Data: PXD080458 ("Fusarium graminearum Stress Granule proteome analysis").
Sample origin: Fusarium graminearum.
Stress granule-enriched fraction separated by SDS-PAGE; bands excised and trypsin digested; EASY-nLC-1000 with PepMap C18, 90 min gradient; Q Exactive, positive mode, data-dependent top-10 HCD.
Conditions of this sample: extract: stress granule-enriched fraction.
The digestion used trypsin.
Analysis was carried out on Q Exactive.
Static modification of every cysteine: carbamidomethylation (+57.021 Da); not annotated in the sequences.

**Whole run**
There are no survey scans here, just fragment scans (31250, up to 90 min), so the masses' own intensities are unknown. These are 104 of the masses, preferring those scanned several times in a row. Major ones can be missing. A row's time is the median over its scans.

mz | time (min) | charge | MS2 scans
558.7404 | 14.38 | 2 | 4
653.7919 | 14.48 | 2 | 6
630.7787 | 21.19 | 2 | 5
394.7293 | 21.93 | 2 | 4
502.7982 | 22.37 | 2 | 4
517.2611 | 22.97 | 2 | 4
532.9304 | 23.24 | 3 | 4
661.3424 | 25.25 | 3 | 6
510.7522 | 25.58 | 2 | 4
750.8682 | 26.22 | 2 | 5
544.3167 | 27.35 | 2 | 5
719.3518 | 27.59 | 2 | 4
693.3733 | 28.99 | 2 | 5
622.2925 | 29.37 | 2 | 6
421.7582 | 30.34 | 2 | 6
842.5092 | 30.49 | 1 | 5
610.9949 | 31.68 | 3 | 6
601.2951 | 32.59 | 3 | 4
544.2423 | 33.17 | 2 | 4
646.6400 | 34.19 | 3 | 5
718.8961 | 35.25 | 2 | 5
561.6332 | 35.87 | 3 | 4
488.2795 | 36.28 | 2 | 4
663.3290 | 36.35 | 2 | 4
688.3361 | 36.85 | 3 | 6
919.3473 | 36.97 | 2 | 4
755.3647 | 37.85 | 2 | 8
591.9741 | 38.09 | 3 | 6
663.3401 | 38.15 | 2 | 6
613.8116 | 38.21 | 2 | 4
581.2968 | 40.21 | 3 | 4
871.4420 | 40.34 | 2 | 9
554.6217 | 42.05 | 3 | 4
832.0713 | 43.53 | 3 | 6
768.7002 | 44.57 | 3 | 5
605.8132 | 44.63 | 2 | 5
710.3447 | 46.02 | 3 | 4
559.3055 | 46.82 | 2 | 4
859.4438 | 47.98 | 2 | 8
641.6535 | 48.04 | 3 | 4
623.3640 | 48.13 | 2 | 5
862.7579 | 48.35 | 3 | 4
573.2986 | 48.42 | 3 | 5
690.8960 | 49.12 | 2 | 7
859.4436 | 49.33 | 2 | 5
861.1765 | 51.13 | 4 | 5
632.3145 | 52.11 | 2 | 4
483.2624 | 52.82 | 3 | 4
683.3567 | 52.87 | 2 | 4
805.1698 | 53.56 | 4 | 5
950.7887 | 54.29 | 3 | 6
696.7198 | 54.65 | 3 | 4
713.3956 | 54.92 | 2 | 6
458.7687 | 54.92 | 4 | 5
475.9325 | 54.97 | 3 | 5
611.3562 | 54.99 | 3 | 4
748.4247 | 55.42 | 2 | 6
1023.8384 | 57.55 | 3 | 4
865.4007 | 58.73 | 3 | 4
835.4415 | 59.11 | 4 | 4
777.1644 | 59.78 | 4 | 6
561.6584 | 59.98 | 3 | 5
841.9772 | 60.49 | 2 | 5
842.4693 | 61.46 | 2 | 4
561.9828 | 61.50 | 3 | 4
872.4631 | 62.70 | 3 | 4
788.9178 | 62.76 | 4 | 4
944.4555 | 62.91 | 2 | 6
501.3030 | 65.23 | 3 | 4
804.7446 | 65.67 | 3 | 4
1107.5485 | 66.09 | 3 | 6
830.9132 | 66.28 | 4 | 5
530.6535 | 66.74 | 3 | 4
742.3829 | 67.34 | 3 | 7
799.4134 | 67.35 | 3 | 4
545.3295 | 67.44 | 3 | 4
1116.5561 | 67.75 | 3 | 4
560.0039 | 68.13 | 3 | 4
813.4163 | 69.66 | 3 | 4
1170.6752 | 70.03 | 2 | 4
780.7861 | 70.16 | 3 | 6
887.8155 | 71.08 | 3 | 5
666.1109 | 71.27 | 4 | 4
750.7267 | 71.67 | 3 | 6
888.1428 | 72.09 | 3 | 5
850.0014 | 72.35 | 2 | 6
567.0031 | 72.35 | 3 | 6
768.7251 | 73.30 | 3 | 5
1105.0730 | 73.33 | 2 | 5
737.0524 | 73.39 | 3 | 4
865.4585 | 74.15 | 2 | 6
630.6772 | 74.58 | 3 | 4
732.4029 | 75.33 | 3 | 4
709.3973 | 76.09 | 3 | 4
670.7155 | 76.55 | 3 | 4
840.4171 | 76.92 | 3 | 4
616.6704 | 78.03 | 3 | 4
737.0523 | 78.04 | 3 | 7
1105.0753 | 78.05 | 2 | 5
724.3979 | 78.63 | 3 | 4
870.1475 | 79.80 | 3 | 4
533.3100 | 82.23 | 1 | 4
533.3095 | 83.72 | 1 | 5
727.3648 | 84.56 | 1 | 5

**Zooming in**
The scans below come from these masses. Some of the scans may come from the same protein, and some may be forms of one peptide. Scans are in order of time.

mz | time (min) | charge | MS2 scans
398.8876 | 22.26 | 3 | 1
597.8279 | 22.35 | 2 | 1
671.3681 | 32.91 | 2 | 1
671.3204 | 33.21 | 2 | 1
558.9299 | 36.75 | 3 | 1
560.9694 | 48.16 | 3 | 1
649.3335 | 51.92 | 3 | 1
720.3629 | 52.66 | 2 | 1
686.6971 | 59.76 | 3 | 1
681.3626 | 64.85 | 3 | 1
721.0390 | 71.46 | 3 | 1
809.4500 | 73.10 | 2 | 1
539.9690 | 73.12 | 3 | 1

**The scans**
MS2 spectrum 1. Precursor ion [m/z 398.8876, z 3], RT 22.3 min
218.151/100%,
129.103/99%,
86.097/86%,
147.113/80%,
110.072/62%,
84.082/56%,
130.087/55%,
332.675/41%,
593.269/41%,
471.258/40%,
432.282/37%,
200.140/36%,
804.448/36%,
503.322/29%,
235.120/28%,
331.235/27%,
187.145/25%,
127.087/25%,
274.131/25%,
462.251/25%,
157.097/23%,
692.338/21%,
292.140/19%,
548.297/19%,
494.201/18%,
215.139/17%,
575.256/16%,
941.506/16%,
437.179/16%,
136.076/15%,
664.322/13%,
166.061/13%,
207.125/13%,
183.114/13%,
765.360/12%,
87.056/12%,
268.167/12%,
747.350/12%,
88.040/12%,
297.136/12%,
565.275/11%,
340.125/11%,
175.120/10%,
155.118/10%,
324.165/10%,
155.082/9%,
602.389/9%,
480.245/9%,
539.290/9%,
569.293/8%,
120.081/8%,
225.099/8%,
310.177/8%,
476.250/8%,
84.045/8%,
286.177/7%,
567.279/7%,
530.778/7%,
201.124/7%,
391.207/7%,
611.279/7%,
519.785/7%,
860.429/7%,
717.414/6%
Proposed peptides:
- VGPHSDVATLAK (confidence 99%)
Source protein: Ornithine carbamoyltransferase, mitochondrial (FUG_LOCUS356270, A0A2H3FK17, Gibberella zeae)
Ion assignments:
218.151 y2
129.103 a2
86.097 immonium L/I
147.113 y1
110.072 immonium H
84.082 immonium K-NH3
130.087 y1-NH3
593.269 b6
471.258 y9++
432.282 y4
200.140 y2-H2O
804.448 y8
503.322 y5
235.120 int PH
331.235 y3
187.145 int TL-CO
127.087 int GP-CO
462.251 y9-H2O++
157.097 b2
692.338 b7
292.140 int GPH
548.297 y11++
215.139 int TL
575.256 b6-H2O
941.506 y9
437.179 int PHSD
207.125 int PH-CO
268.167 int ATL-H2O
88.040 immonium D
297.136 b6++
565.275 a6
340.125 int HSD
155.082 int GP
602.389 y6
539.290 y11-H2O++
225.099 int HS
286.177 int ATL
201.124 y2-NH3
391.207 b4
519.785 y10++
717.414 y7

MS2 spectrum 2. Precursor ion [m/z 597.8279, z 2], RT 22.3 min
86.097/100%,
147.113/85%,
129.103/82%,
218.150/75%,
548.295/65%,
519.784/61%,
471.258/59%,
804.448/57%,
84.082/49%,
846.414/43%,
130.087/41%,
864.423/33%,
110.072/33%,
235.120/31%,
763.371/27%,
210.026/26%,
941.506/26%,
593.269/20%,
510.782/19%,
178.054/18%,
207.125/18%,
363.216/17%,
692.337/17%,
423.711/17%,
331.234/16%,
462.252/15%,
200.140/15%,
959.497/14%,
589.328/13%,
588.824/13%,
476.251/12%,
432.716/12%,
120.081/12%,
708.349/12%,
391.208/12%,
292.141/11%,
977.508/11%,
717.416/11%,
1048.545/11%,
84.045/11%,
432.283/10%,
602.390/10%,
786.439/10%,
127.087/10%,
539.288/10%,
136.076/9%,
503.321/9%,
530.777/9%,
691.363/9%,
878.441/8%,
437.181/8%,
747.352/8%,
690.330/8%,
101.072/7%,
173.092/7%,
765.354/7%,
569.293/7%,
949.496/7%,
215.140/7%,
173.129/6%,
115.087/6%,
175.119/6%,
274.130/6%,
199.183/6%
Same neutral mass as scan 1, in a different charge state and at about the same time. Recurring here: scan 1's y5, y6, y7, y8, y9, y9++, y10++ and y11++.
Proposed peptides:
- VGPHSDVATLAK (confidence 99%)
Source protein: Ornithine carbamoyltransferase, mitochondrial (FUG_LOCUS356270, A0A2H3FK17, Gibberella zeae)
Ion assignments:
86.097 immonium L/I
147.113 y1
129.103 a2
218.150 y2
548.295 y11++
519.784 y10++
471.258 y9++
804.448 y8
84.082 immonium K-NH3
846.414 b9-H2O
130.087 y1-NH3
864.423 b9
110.072 immonium H
235.120 int PH
763.371 b8
941.506 y9
593.269 b6
510.782 y10-H2O++
207.125 int PH-CO
363.216 a4
692.337 b7
423.711 b9-H2O++
331.234 y3
462.252 y9-H2O++
200.140 y2-H2O
959.497 b10-H2O
589.328 p-H2O++ isotope
588.824 p-H2O++
432.716 b9++
391.208 b4
292.141 int GPH
977.508 b10
717.416 y7
1048.545 b11
432.283 y4
602.390 y6
786.439 y8-H2O
539.288 y11-H2O++
503.321 y5
437.181 int PHSD
173.092 int AT
215.140 int TL

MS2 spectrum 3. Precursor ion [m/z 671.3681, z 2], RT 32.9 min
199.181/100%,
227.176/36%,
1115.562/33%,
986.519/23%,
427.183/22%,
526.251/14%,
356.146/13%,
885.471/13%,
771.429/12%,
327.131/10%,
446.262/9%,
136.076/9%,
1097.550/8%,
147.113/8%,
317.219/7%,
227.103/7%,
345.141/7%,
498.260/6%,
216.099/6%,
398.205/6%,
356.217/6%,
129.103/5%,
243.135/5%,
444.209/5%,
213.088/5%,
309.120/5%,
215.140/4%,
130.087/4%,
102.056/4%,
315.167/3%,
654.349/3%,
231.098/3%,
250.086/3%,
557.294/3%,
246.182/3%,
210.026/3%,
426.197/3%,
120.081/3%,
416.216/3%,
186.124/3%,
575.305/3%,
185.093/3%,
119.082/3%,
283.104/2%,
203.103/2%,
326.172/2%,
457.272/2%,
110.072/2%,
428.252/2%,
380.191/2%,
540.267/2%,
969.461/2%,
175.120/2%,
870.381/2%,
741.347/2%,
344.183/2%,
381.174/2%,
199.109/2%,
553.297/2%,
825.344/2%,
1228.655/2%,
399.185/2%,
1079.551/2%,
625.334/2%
Proposed peptides:
- LIETNVPEEAVK (confidence 99%)
Source protein: Ornithine carbamoyltransferase, mitochondrial (FUG_LOCUS356270, A0A2H3FK17, Gibberella zeae)
Ion assignments:
199.181 a2
227.176 b2
1115.562 y10
986.519 y9
427.183 int PEEA
526.251 int PEEAV
356.146 int PEE
885.471 y8
771.429 y7
327.131 int ETN-H2O
446.262 y4
1097.550 y10-H2O
147.113 y1
317.219 y3
227.103 int PE
345.141 int ETN
216.099 int TN
356.217 b3
129.103 y1-H2O
243.135 int IE
444.209 int ETNV
213.088 int ET-H2O
215.140 int IE-CO
130.087 y1-NH3
102.056 immonium E
315.167 int TNV
654.349 y6-H2O
231.098 int ET
557.294 y5-H2O
246.182 y2
575.305 y5
203.103 int ET-CO
326.172 int VPE
457.272 b4
428.252 y4-H2O
344.183 int IET
199.109 int PE-CO
553.297 b5-H2O
1228.655 y11

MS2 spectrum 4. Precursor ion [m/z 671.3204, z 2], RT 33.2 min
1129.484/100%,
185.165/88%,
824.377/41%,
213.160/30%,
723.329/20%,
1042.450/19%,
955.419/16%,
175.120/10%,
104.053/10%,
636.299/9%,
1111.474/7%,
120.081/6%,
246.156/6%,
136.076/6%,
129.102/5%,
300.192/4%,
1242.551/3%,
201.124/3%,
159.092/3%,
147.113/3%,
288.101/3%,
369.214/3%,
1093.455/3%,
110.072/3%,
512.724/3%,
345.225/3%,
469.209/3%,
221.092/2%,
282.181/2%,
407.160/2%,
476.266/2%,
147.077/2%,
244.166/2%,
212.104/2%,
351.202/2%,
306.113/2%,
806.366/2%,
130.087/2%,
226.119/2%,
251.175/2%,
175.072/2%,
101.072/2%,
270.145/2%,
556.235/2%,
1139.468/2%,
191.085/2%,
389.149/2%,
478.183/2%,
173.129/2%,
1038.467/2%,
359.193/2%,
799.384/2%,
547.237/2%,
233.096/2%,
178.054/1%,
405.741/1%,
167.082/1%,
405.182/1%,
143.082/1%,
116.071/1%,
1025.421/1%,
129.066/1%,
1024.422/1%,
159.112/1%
Proposed peptides:
- VISSMTSCMVAR (confidence 99%)
Source protein: Ornithine carbamoyltransferase, mitochondrial (FUG_LOCUS356270, A0A2H3FK17, Gibberella zeae)
Ion assignments:
1129.484 y10
185.165 a2
824.377 y7
213.160 b2
723.329 y6
1042.450 y9
955.419 y8
175.120 y1
104.053 immonium M
636.299 y5
1111.474 y10-H2O
246.156 y2
300.192 b3
201.124 int IS
288.101 int SSM-H2O
369.214 b4-H2O
512.724 y9-H2O++
345.225 y3
469.209 y8-H2O++
282.181 b3-H2O
407.160 int SSMT
476.266 y4
147.077 int SS-CO
306.113 int SSM
806.366 y7-H2O
175.072 int SS
556.235 y10-H2O++
478.183 int SCMV
173.129 int IS-CO
233.096 int MT
1025.421 y9-NH3

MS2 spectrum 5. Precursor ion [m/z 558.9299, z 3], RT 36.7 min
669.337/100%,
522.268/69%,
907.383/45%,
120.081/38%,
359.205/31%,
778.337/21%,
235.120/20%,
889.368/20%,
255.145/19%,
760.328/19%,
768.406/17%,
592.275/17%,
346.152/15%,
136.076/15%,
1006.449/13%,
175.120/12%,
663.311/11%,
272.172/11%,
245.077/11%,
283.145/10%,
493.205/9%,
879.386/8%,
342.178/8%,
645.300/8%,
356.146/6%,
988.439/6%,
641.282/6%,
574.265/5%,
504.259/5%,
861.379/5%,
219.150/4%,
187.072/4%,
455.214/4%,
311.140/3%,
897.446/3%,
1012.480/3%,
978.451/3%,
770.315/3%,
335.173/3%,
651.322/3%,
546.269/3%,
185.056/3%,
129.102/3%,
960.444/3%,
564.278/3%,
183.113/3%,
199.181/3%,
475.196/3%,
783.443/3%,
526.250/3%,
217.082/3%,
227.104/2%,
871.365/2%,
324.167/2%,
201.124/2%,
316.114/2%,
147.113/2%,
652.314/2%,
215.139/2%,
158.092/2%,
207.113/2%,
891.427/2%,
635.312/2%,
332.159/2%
Proposed peptides:
- HPEEVADEVFYSPR (confidence 99%)
Source protein: Ornithine carbamoyltransferase, mitochondrial (FUG_LOCUS356270, A0A2H3FK17, Gibberella zeae)
Ion assignments:
669.337 y5
522.268 y4
907.383 b8
120.081 immonium F
359.205 y3
778.337 b7
235.120 b2
889.368 b8-H2O
255.145 y2-NH3
760.328 b7-H2O
768.406 y6
592.275 b5
346.152 b3-H2O
136.076 immonium Y
1006.449 b9
175.120 y1
663.311 b6
272.172 y2
245.077 int DE
283.145 int FY-CO
493.205 b4
879.386 a8
342.178 y3-NH3
645.300 b6-H2O
356.146 int PEE
988.439 b9-H2O
641.282 int PEEVAD
574.265 b5-H2O
504.259 y4-H2O
187.072 int AD
455.214 int PEEV
311.140 int FY
897.446 y7
1012.480 y8
978.451 a9
335.173 y5++
651.322 y5-H2O
564.278 a5
475.196 b4-H2O
526.250 int PEEVA
217.082 int DE-CO
227.104 int PE
316.114 int ADE
652.314 y5-NH3
158.092 y1-NH3
332.159 b6++

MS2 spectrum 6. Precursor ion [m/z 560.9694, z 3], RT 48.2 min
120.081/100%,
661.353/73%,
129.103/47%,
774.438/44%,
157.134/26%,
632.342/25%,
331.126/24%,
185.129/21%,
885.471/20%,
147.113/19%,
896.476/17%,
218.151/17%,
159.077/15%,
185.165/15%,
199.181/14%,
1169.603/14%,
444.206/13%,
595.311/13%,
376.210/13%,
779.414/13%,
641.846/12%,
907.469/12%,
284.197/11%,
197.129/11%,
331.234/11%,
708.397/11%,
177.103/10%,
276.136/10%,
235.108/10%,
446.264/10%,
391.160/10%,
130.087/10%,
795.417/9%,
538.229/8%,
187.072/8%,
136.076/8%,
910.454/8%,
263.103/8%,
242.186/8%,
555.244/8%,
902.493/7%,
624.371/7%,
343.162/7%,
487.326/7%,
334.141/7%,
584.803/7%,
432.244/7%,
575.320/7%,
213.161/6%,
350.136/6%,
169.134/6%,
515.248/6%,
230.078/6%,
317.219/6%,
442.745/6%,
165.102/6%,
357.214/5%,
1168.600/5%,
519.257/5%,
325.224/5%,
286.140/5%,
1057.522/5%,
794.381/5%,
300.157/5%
Proposed peptides:
- LKDFAGFQITNDLAK (confidence 99%)
Source protein: Ornithine carbamoyltransferase, mitochondrial (FUG_LOCUS356270, A0A2H3FK17, Gibberella zeae)
Ion assignments:
120.081 immonium F
661.353 y6
129.103 y1-H2O
774.438 y7
632.342 b6
331.126 int TND
885.471 y8-NH3
147.113 y1
218.151 y2
779.414 b7
907.469 b8
331.234 y3
276.136 int FQ
235.108 int DF-CO
446.264 y4
391.160 int DFAG
130.087 y1-NH3
263.103 int DF
242.186 b2
902.493 y8
343.162 int NDL
334.141 int DFA
575.320 b5
230.078 int ND
442.745 y8-H2O++
357.214 b3
300.157 int DLA
Probably co-isolated: AIVIIGDSEGHVGLGIK/3 at m/z 559.99, with b2 185.129, b3 284.197, y3 317.219, y5 487.326, y12 1168.600

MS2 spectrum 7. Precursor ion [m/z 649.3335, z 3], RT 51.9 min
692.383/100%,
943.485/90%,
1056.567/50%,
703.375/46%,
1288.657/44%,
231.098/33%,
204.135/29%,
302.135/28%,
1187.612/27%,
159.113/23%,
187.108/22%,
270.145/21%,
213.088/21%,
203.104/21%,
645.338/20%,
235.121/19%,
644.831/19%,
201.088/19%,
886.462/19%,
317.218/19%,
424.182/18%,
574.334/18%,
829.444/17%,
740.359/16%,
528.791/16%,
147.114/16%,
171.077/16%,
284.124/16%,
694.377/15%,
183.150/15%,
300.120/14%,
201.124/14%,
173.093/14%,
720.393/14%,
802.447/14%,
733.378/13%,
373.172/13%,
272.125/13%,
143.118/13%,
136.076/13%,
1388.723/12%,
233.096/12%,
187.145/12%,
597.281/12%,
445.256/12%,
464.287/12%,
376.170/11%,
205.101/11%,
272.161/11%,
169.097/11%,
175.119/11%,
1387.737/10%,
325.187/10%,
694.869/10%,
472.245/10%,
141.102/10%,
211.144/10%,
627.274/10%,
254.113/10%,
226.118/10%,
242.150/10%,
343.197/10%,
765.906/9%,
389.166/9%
Proposed peptides:
- VSTEAAVTMLGGHPMFLGK (confidence 99%)
Source protein: Ornithine carbamoyltransferase, mitochondrial (FUG_LOCUS356270, A0A2H3FK17, Gibberella zeae)
Ion assignments:
692.383 y6
943.485 y9
1056.567 y10
1288.657 y12
231.098 int TE
204.135 y2
302.135 int TEA
1187.612 y11
159.113 y3++
187.108 b2
270.145 b3-H2O
213.088 int TE-H2O
203.104 int TE-CO
645.338 y12++ isotope
235.121 int HP
644.831 y12++
201.088 int EA
886.462 y8
317.218 y3
829.444 y7
528.791 y10++
147.114 y1
284.124 int TEA-H2O
201.124 int VT
173.093 int EA-CO
373.172 int TEAA
272.125 int EAA
233.096 int TM
464.287 y4
376.170 int PMF
205.101 int TM-CO
272.161 int AVT
169.097 b2-H2O
1387.737 y13
472.245 y9++
254.113 int EAA-H2O
242.150 int AAV
343.197 int AAVT
389.166 int STEA

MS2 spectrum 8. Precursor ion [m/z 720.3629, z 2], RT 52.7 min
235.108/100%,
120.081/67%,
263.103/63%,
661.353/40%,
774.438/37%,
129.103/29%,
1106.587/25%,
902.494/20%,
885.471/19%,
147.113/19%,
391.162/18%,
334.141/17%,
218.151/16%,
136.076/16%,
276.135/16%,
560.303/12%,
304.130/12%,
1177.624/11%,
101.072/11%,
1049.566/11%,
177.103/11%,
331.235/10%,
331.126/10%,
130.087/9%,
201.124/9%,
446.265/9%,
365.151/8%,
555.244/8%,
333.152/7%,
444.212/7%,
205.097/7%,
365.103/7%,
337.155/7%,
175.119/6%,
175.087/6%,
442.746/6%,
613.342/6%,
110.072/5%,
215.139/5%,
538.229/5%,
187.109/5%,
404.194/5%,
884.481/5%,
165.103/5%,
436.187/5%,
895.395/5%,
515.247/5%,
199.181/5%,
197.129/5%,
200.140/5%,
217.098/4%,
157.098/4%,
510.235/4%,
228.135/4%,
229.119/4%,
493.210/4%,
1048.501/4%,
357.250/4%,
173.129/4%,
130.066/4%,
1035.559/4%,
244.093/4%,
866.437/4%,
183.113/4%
Compared with scan 6, this peptide measures about 241.18 Da lighter. Shared peaks include scan 6's y1, y2, y3, y4, y6, y7 and y8. Moved by the same mass: scan 6's b5 to 334.141 (b3 here), b6 to 391.162 (b4 here), b7 to 538.229 (b5 here).
Proposed peptides:
- DFAGFQITNDLAK (confidence 99%)
Source protein: Ornithine carbamoyltransferase, mitochondrial (FUG_LOCUS356270, A0A2H3FK17, Gibberella zeae)
Ion assignments:
235.108 a2
120.081 immonium F
263.103 b2
661.353 y6
774.438 y7
129.103 y1-H2O
1106.587 y10
902.494 y8
885.471 y8-NH3
147.113 y1
391.162 b4
334.141 b3
218.151 y2
276.135 int FQ
560.303 y5
1177.624 y11
101.072 immonium Q
1049.566 y9
177.103 int GF-CO
331.235 y3
331.126 int TND
130.087 y1-NH3
201.124 y2-NH3
446.265 y4
444.212 int ITND
205.097 int GF
442.746 y8-H2O++
215.139 int IT
538.229 b5
404.194 int AGFQ
884.481 y8-H2O
197.129 int IT-H2O
200.140 y2-H2O
510.235 a5
229.119 int DL

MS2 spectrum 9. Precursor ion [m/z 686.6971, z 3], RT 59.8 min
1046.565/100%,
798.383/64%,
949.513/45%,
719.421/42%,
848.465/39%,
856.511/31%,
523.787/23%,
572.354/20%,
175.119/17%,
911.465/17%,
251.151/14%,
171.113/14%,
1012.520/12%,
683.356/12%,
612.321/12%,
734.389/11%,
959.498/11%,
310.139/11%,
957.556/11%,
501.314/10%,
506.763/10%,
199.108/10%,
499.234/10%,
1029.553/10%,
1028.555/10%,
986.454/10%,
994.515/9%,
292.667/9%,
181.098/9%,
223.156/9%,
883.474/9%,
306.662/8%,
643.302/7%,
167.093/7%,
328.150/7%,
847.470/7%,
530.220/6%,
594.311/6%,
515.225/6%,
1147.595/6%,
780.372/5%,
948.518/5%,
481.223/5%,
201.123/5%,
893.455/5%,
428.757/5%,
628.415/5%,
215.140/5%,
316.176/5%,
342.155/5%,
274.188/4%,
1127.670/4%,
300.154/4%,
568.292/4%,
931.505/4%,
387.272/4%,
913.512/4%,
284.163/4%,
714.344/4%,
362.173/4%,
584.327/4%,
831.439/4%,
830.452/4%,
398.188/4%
Proposed peptides:
- HLM(+15.99)TIADLTPTEFANLVR (confidence 99%)
Source protein: Ornithine carbamoyltransferase, mitochondrial (FUG_LOCUS356270, A0A2H3FK17, Gibberella zeae)
Ion assignments:
1046.565 y9
798.383 b7
949.513 y8
719.421 y6
848.465 y7
523.787 y9++
572.354 y5
175.119 y1
911.465 b8
251.151 b2
171.113 int TP-CO
1012.520 b9
683.356 b6
612.321 b5
734.389 b7-CH4SO
310.139 int PTE-H2O
501.314 y4
506.763 b9++
199.108 int TP
499.234 b4
1029.553 y9-H2O isotope
1028.555 y9-H2O
181.098 int TP-H2O
223.156 a2
883.474 a8
306.662 b5++
328.150 int PTE
847.470 b8-CH4SO
594.311 b5-H2O
780.372 b7-H2O
948.518 b9-CH4SO
481.223 b4-H2O
893.455 b8-H2O
215.140 int TI
274.188 y2
300.154 int IAD
931.505 y8-H2O
387.272 y3
362.173 int LM(+15.99)T
584.327 a5
831.439 y7-NH3
830.452 y7-H2O
398.188 b3

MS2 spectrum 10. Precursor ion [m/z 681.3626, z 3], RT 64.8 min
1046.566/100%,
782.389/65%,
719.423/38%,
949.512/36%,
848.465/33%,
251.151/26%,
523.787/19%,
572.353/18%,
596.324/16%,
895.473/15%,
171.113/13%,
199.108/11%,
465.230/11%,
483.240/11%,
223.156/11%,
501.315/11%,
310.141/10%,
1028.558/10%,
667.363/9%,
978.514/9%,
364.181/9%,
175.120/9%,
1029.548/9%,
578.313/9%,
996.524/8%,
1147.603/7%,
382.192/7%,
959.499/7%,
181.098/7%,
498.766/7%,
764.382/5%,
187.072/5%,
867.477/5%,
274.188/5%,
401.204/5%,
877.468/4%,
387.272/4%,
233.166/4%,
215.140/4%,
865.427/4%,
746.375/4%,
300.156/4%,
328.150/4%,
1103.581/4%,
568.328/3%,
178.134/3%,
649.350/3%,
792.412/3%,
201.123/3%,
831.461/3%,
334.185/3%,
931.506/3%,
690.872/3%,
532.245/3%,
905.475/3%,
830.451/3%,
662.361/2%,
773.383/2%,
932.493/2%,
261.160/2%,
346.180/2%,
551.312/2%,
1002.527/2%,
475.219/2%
Compared with scan 9, this peptide measures about 16.00 Da lighter. Shared peaks include that scan's y3, y4, y5, y6, y7, y8, y9 and y9++. Shifted by that mass: that scan's b3 to 382.192, b4 to 483.240, b5 to 596.324, b6 to 667.363, b7 to 782.389.
Proposed peptides:
- HLMTIADLTPTEFANLVR (confidence 99%)
Source protein: Ornithine carbamoyltransferase, mitochondrial (FUG_LOCUS356270, A0A2H3FK17, Gibberella zeae)
Ion assignments:
1046.566 y9
782.389 b7
719.423 y6
949.512 y8
848.465 y7
251.151 b2
523.787 y9++
572.353 y5
596.324 b5
895.473 b8
171.113 int TP-CO
199.108 int TP
465.230 b4-H2O
483.240 b4
223.156 a2
501.315 y4
310.141 int PTE-H2O
1028.558 y9-H2O
667.363 b6
978.514 b9-H2O
364.181 b3-H2O
175.120 y1
1029.548 y9-NH3
578.313 b5-H2O
996.524 b9
1147.603 y10
382.192 b3
181.098 int TP-H2O
498.766 b9++
764.382 b7-H2O
187.072 int AD
867.477 a8
274.188 y2
401.204 int TIAD
877.468 b8-H2O
387.272 y3
215.140 int TI
300.156 int IAD
328.150 int PTE
568.328 a5
649.350 b6-H2O
334.185 b6++
931.506 y8-H2O
830.451 y7-H2O
932.493 y8-NH3
346.180 int LMT
475.219 int PTEF

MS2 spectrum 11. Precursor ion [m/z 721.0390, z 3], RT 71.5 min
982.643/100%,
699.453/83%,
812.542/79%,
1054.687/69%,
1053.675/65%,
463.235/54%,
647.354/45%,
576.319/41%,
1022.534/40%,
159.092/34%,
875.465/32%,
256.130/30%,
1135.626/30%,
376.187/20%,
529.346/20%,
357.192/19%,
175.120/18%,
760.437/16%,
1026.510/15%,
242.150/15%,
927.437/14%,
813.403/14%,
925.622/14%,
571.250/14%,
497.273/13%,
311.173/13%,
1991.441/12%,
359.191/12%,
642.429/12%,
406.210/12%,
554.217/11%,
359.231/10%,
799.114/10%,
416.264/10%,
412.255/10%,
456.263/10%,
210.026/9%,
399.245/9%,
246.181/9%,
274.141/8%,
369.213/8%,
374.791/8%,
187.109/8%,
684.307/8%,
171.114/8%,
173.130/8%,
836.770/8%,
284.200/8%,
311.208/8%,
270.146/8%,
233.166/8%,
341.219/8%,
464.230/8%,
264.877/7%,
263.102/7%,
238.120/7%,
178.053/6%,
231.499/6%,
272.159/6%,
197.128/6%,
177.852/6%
Proposed peptides:
- VAWVGDANNVLFDLAIGCVK (confidence 99%)
Source protein: Ornithine carbamoyltransferase, mitochondrial (FUG_LOCUS356270, A0A2H3FK17, Gibberella zeae)
Ion assignments:
463.235 y4
647.354 y6
576.319 y5
1022.534 y9
159.092 immonium W
875.465 y8
1135.626 y10
376.187 int LFD
357.192 b3
760.437 y7
1026.510 b10
242.150 int AIG
927.437 b9
813.403 b8
406.210 y3
456.263 b4
246.181 y2
171.114 b2

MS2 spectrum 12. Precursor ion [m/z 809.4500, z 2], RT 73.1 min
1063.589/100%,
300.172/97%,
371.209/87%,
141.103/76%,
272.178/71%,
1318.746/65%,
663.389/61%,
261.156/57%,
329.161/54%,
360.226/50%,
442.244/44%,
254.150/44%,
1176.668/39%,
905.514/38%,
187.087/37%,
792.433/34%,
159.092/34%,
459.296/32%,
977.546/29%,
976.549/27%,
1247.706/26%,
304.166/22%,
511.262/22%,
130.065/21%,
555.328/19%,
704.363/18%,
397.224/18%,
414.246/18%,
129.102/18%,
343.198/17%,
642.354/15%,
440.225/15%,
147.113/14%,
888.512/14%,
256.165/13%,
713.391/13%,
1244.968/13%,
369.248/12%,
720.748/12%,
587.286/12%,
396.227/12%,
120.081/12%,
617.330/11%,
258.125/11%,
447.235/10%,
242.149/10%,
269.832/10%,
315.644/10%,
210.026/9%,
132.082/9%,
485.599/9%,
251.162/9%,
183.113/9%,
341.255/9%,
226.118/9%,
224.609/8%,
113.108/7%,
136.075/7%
Proposed peptides:
- LWAALSALEGFVVNK (confidence 99%)
Source protein: Ornithine carbamoyltransferase, mitochondrial (FUG_LOCUS356270, A0A2H3FK17, Gibberella zeae)
Ion assignments:
1063.589 y10
300.172 b2
371.209 b3
272.178 a2
1318.746 y13
663.389 y6
261.156 y2
329.161 int WAA
360.226 y3
442.244 b4
1176.668 y11
905.514 y8
792.433 y7
159.092 immonium W
459.296 y4
977.546 y9 isotope
976.549 y9
1247.706 y12
304.166 int GFV
555.328 b5
129.102 y1-H2O
343.198 y3-NH3
642.354 b6
147.113 y1
256.165 int AAL
713.391 b7
120.081 immonium F
258.125 int WA

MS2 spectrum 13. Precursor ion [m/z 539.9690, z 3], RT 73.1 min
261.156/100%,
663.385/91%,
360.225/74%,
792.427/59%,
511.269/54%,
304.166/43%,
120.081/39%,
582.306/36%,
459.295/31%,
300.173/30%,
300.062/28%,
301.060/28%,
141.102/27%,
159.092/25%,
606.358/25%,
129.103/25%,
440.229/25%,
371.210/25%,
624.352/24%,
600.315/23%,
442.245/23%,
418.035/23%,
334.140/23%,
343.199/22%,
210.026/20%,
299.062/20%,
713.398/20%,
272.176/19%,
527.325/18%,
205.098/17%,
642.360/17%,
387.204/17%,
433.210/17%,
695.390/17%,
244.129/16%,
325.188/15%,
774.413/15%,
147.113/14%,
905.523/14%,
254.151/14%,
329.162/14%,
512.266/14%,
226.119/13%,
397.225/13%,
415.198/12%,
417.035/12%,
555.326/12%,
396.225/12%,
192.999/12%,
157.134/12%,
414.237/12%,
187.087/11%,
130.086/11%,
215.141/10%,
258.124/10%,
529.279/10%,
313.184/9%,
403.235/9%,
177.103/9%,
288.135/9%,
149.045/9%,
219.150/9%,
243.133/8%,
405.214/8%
Same neutral mass as scan 12, at another charge and at about the same time. Recurring here: scan 12's b7, y1, y2, y3, y4, y6, y7 and y8.
Proposed peptides:
- LWAALSALEGFVVNK (confidence 99%)
Source protein: Ornithine carbamoyltransferase, mitochondrial (FUG_LOCUS356270, A0A2H3FK17, Gibberella zeae)
Ion assignments:
261.156 y2
663.385 y6
360.225 y3
792.427 y7
304.166 int GFV
120.081 immonium F
459.295 y4
300.173 b2
159.092 immonium W
606.358 y5
129.103 y1-H2O
371.210 b3
624.352 y12++
442.245 b4
334.140 int EGF
343.199 y3-NH3
713.398 b7
272.176 a2
205.098 int GF
642.360 b6
433.210 int EGFV
695.390 b7-H2O
244.129 y2-NH3
774.413 y7-H2O
147.113 y1
905.523 y8
329.162 int WAA
555.326 b5
130.086 y1-NH3
215.141 int LE-CO
258.124 int WA
403.235 int GFVV
177.103 int GF-CO
243.133 int LE

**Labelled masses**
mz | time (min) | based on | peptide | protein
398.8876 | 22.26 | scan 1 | VGPHSDVATLAK | Ornithine carbamoyltransferase, mitochondrial (A0A2H3FK17)
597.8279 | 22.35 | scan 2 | VGPHSDVATLAK | Ornithine carbamoyltransferase, mitochondrial (A0A2H3FK17)
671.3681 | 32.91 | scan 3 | LIETNVPEEAVK | Ornithine carbamoyltransferase, mitochondrial (A0A2H3FK17)
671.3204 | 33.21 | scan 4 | VISSMTSCMVAR | Ornithine carbamoyltransferase, mitochondrial (A0A2H3FK17)
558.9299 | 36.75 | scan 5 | HPEEVADEVFYSPR | Ornithine carbamoyltransferase, mitochondrial (A0A2H3FK17)
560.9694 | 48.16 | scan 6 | LKDFAGFQITNDLAK | Ornithine carbamoyltransferase, mitochondrial (A0A2H3FK17)
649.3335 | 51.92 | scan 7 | VSTEAAVTMLGGHPMFLGK | Ornithine carbamoyltransferase, mitochondrial (A0A2H3FK17)
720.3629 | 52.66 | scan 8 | DFAGFQITNDLAK | Ornithine carbamoyltransferase, mitochondrial (A0A2H3FK17)
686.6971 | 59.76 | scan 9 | HLM(+15.99)TIADLTPTEFANLVR | Ornithine carbamoyltransferase, mitochondrial (A0A2H3FK17)
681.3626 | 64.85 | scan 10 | HLMTIADLTPTEFANLVR | Ornithine carbamoyltransferase, mitochondrial (A0A2H3FK17)
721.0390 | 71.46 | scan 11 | VAWVGDANNVLFDLAIGCVK | Ornithine carbamoyltransferase, mitochondrial (A0A2H3FK17)
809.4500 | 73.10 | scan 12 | LWAALSALEGFVVNK | Ornithine carbamoyltransferase, mitochondrial (A0A2H3FK17)
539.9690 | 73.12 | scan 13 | LWAALSALEGFVVNK | Ornithine carbamoyltransferase, mitochondrial (A0A2H3FK17)

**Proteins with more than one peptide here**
- Scans 1, 2, 3, 4, 5, 6, 7, 8, 9, 10, 11, 12 and 13: 10 peptides of Ornithine carbamoyltransferase, mitochondrial (FUG_LOCUS356270, A0A2H3FK17, Gibberella zeae). These scans cover residues 30-47, 87-105, 122-145, 192-211, 247-258, 281-295, 312-325 and 336-350 of its 353 residues.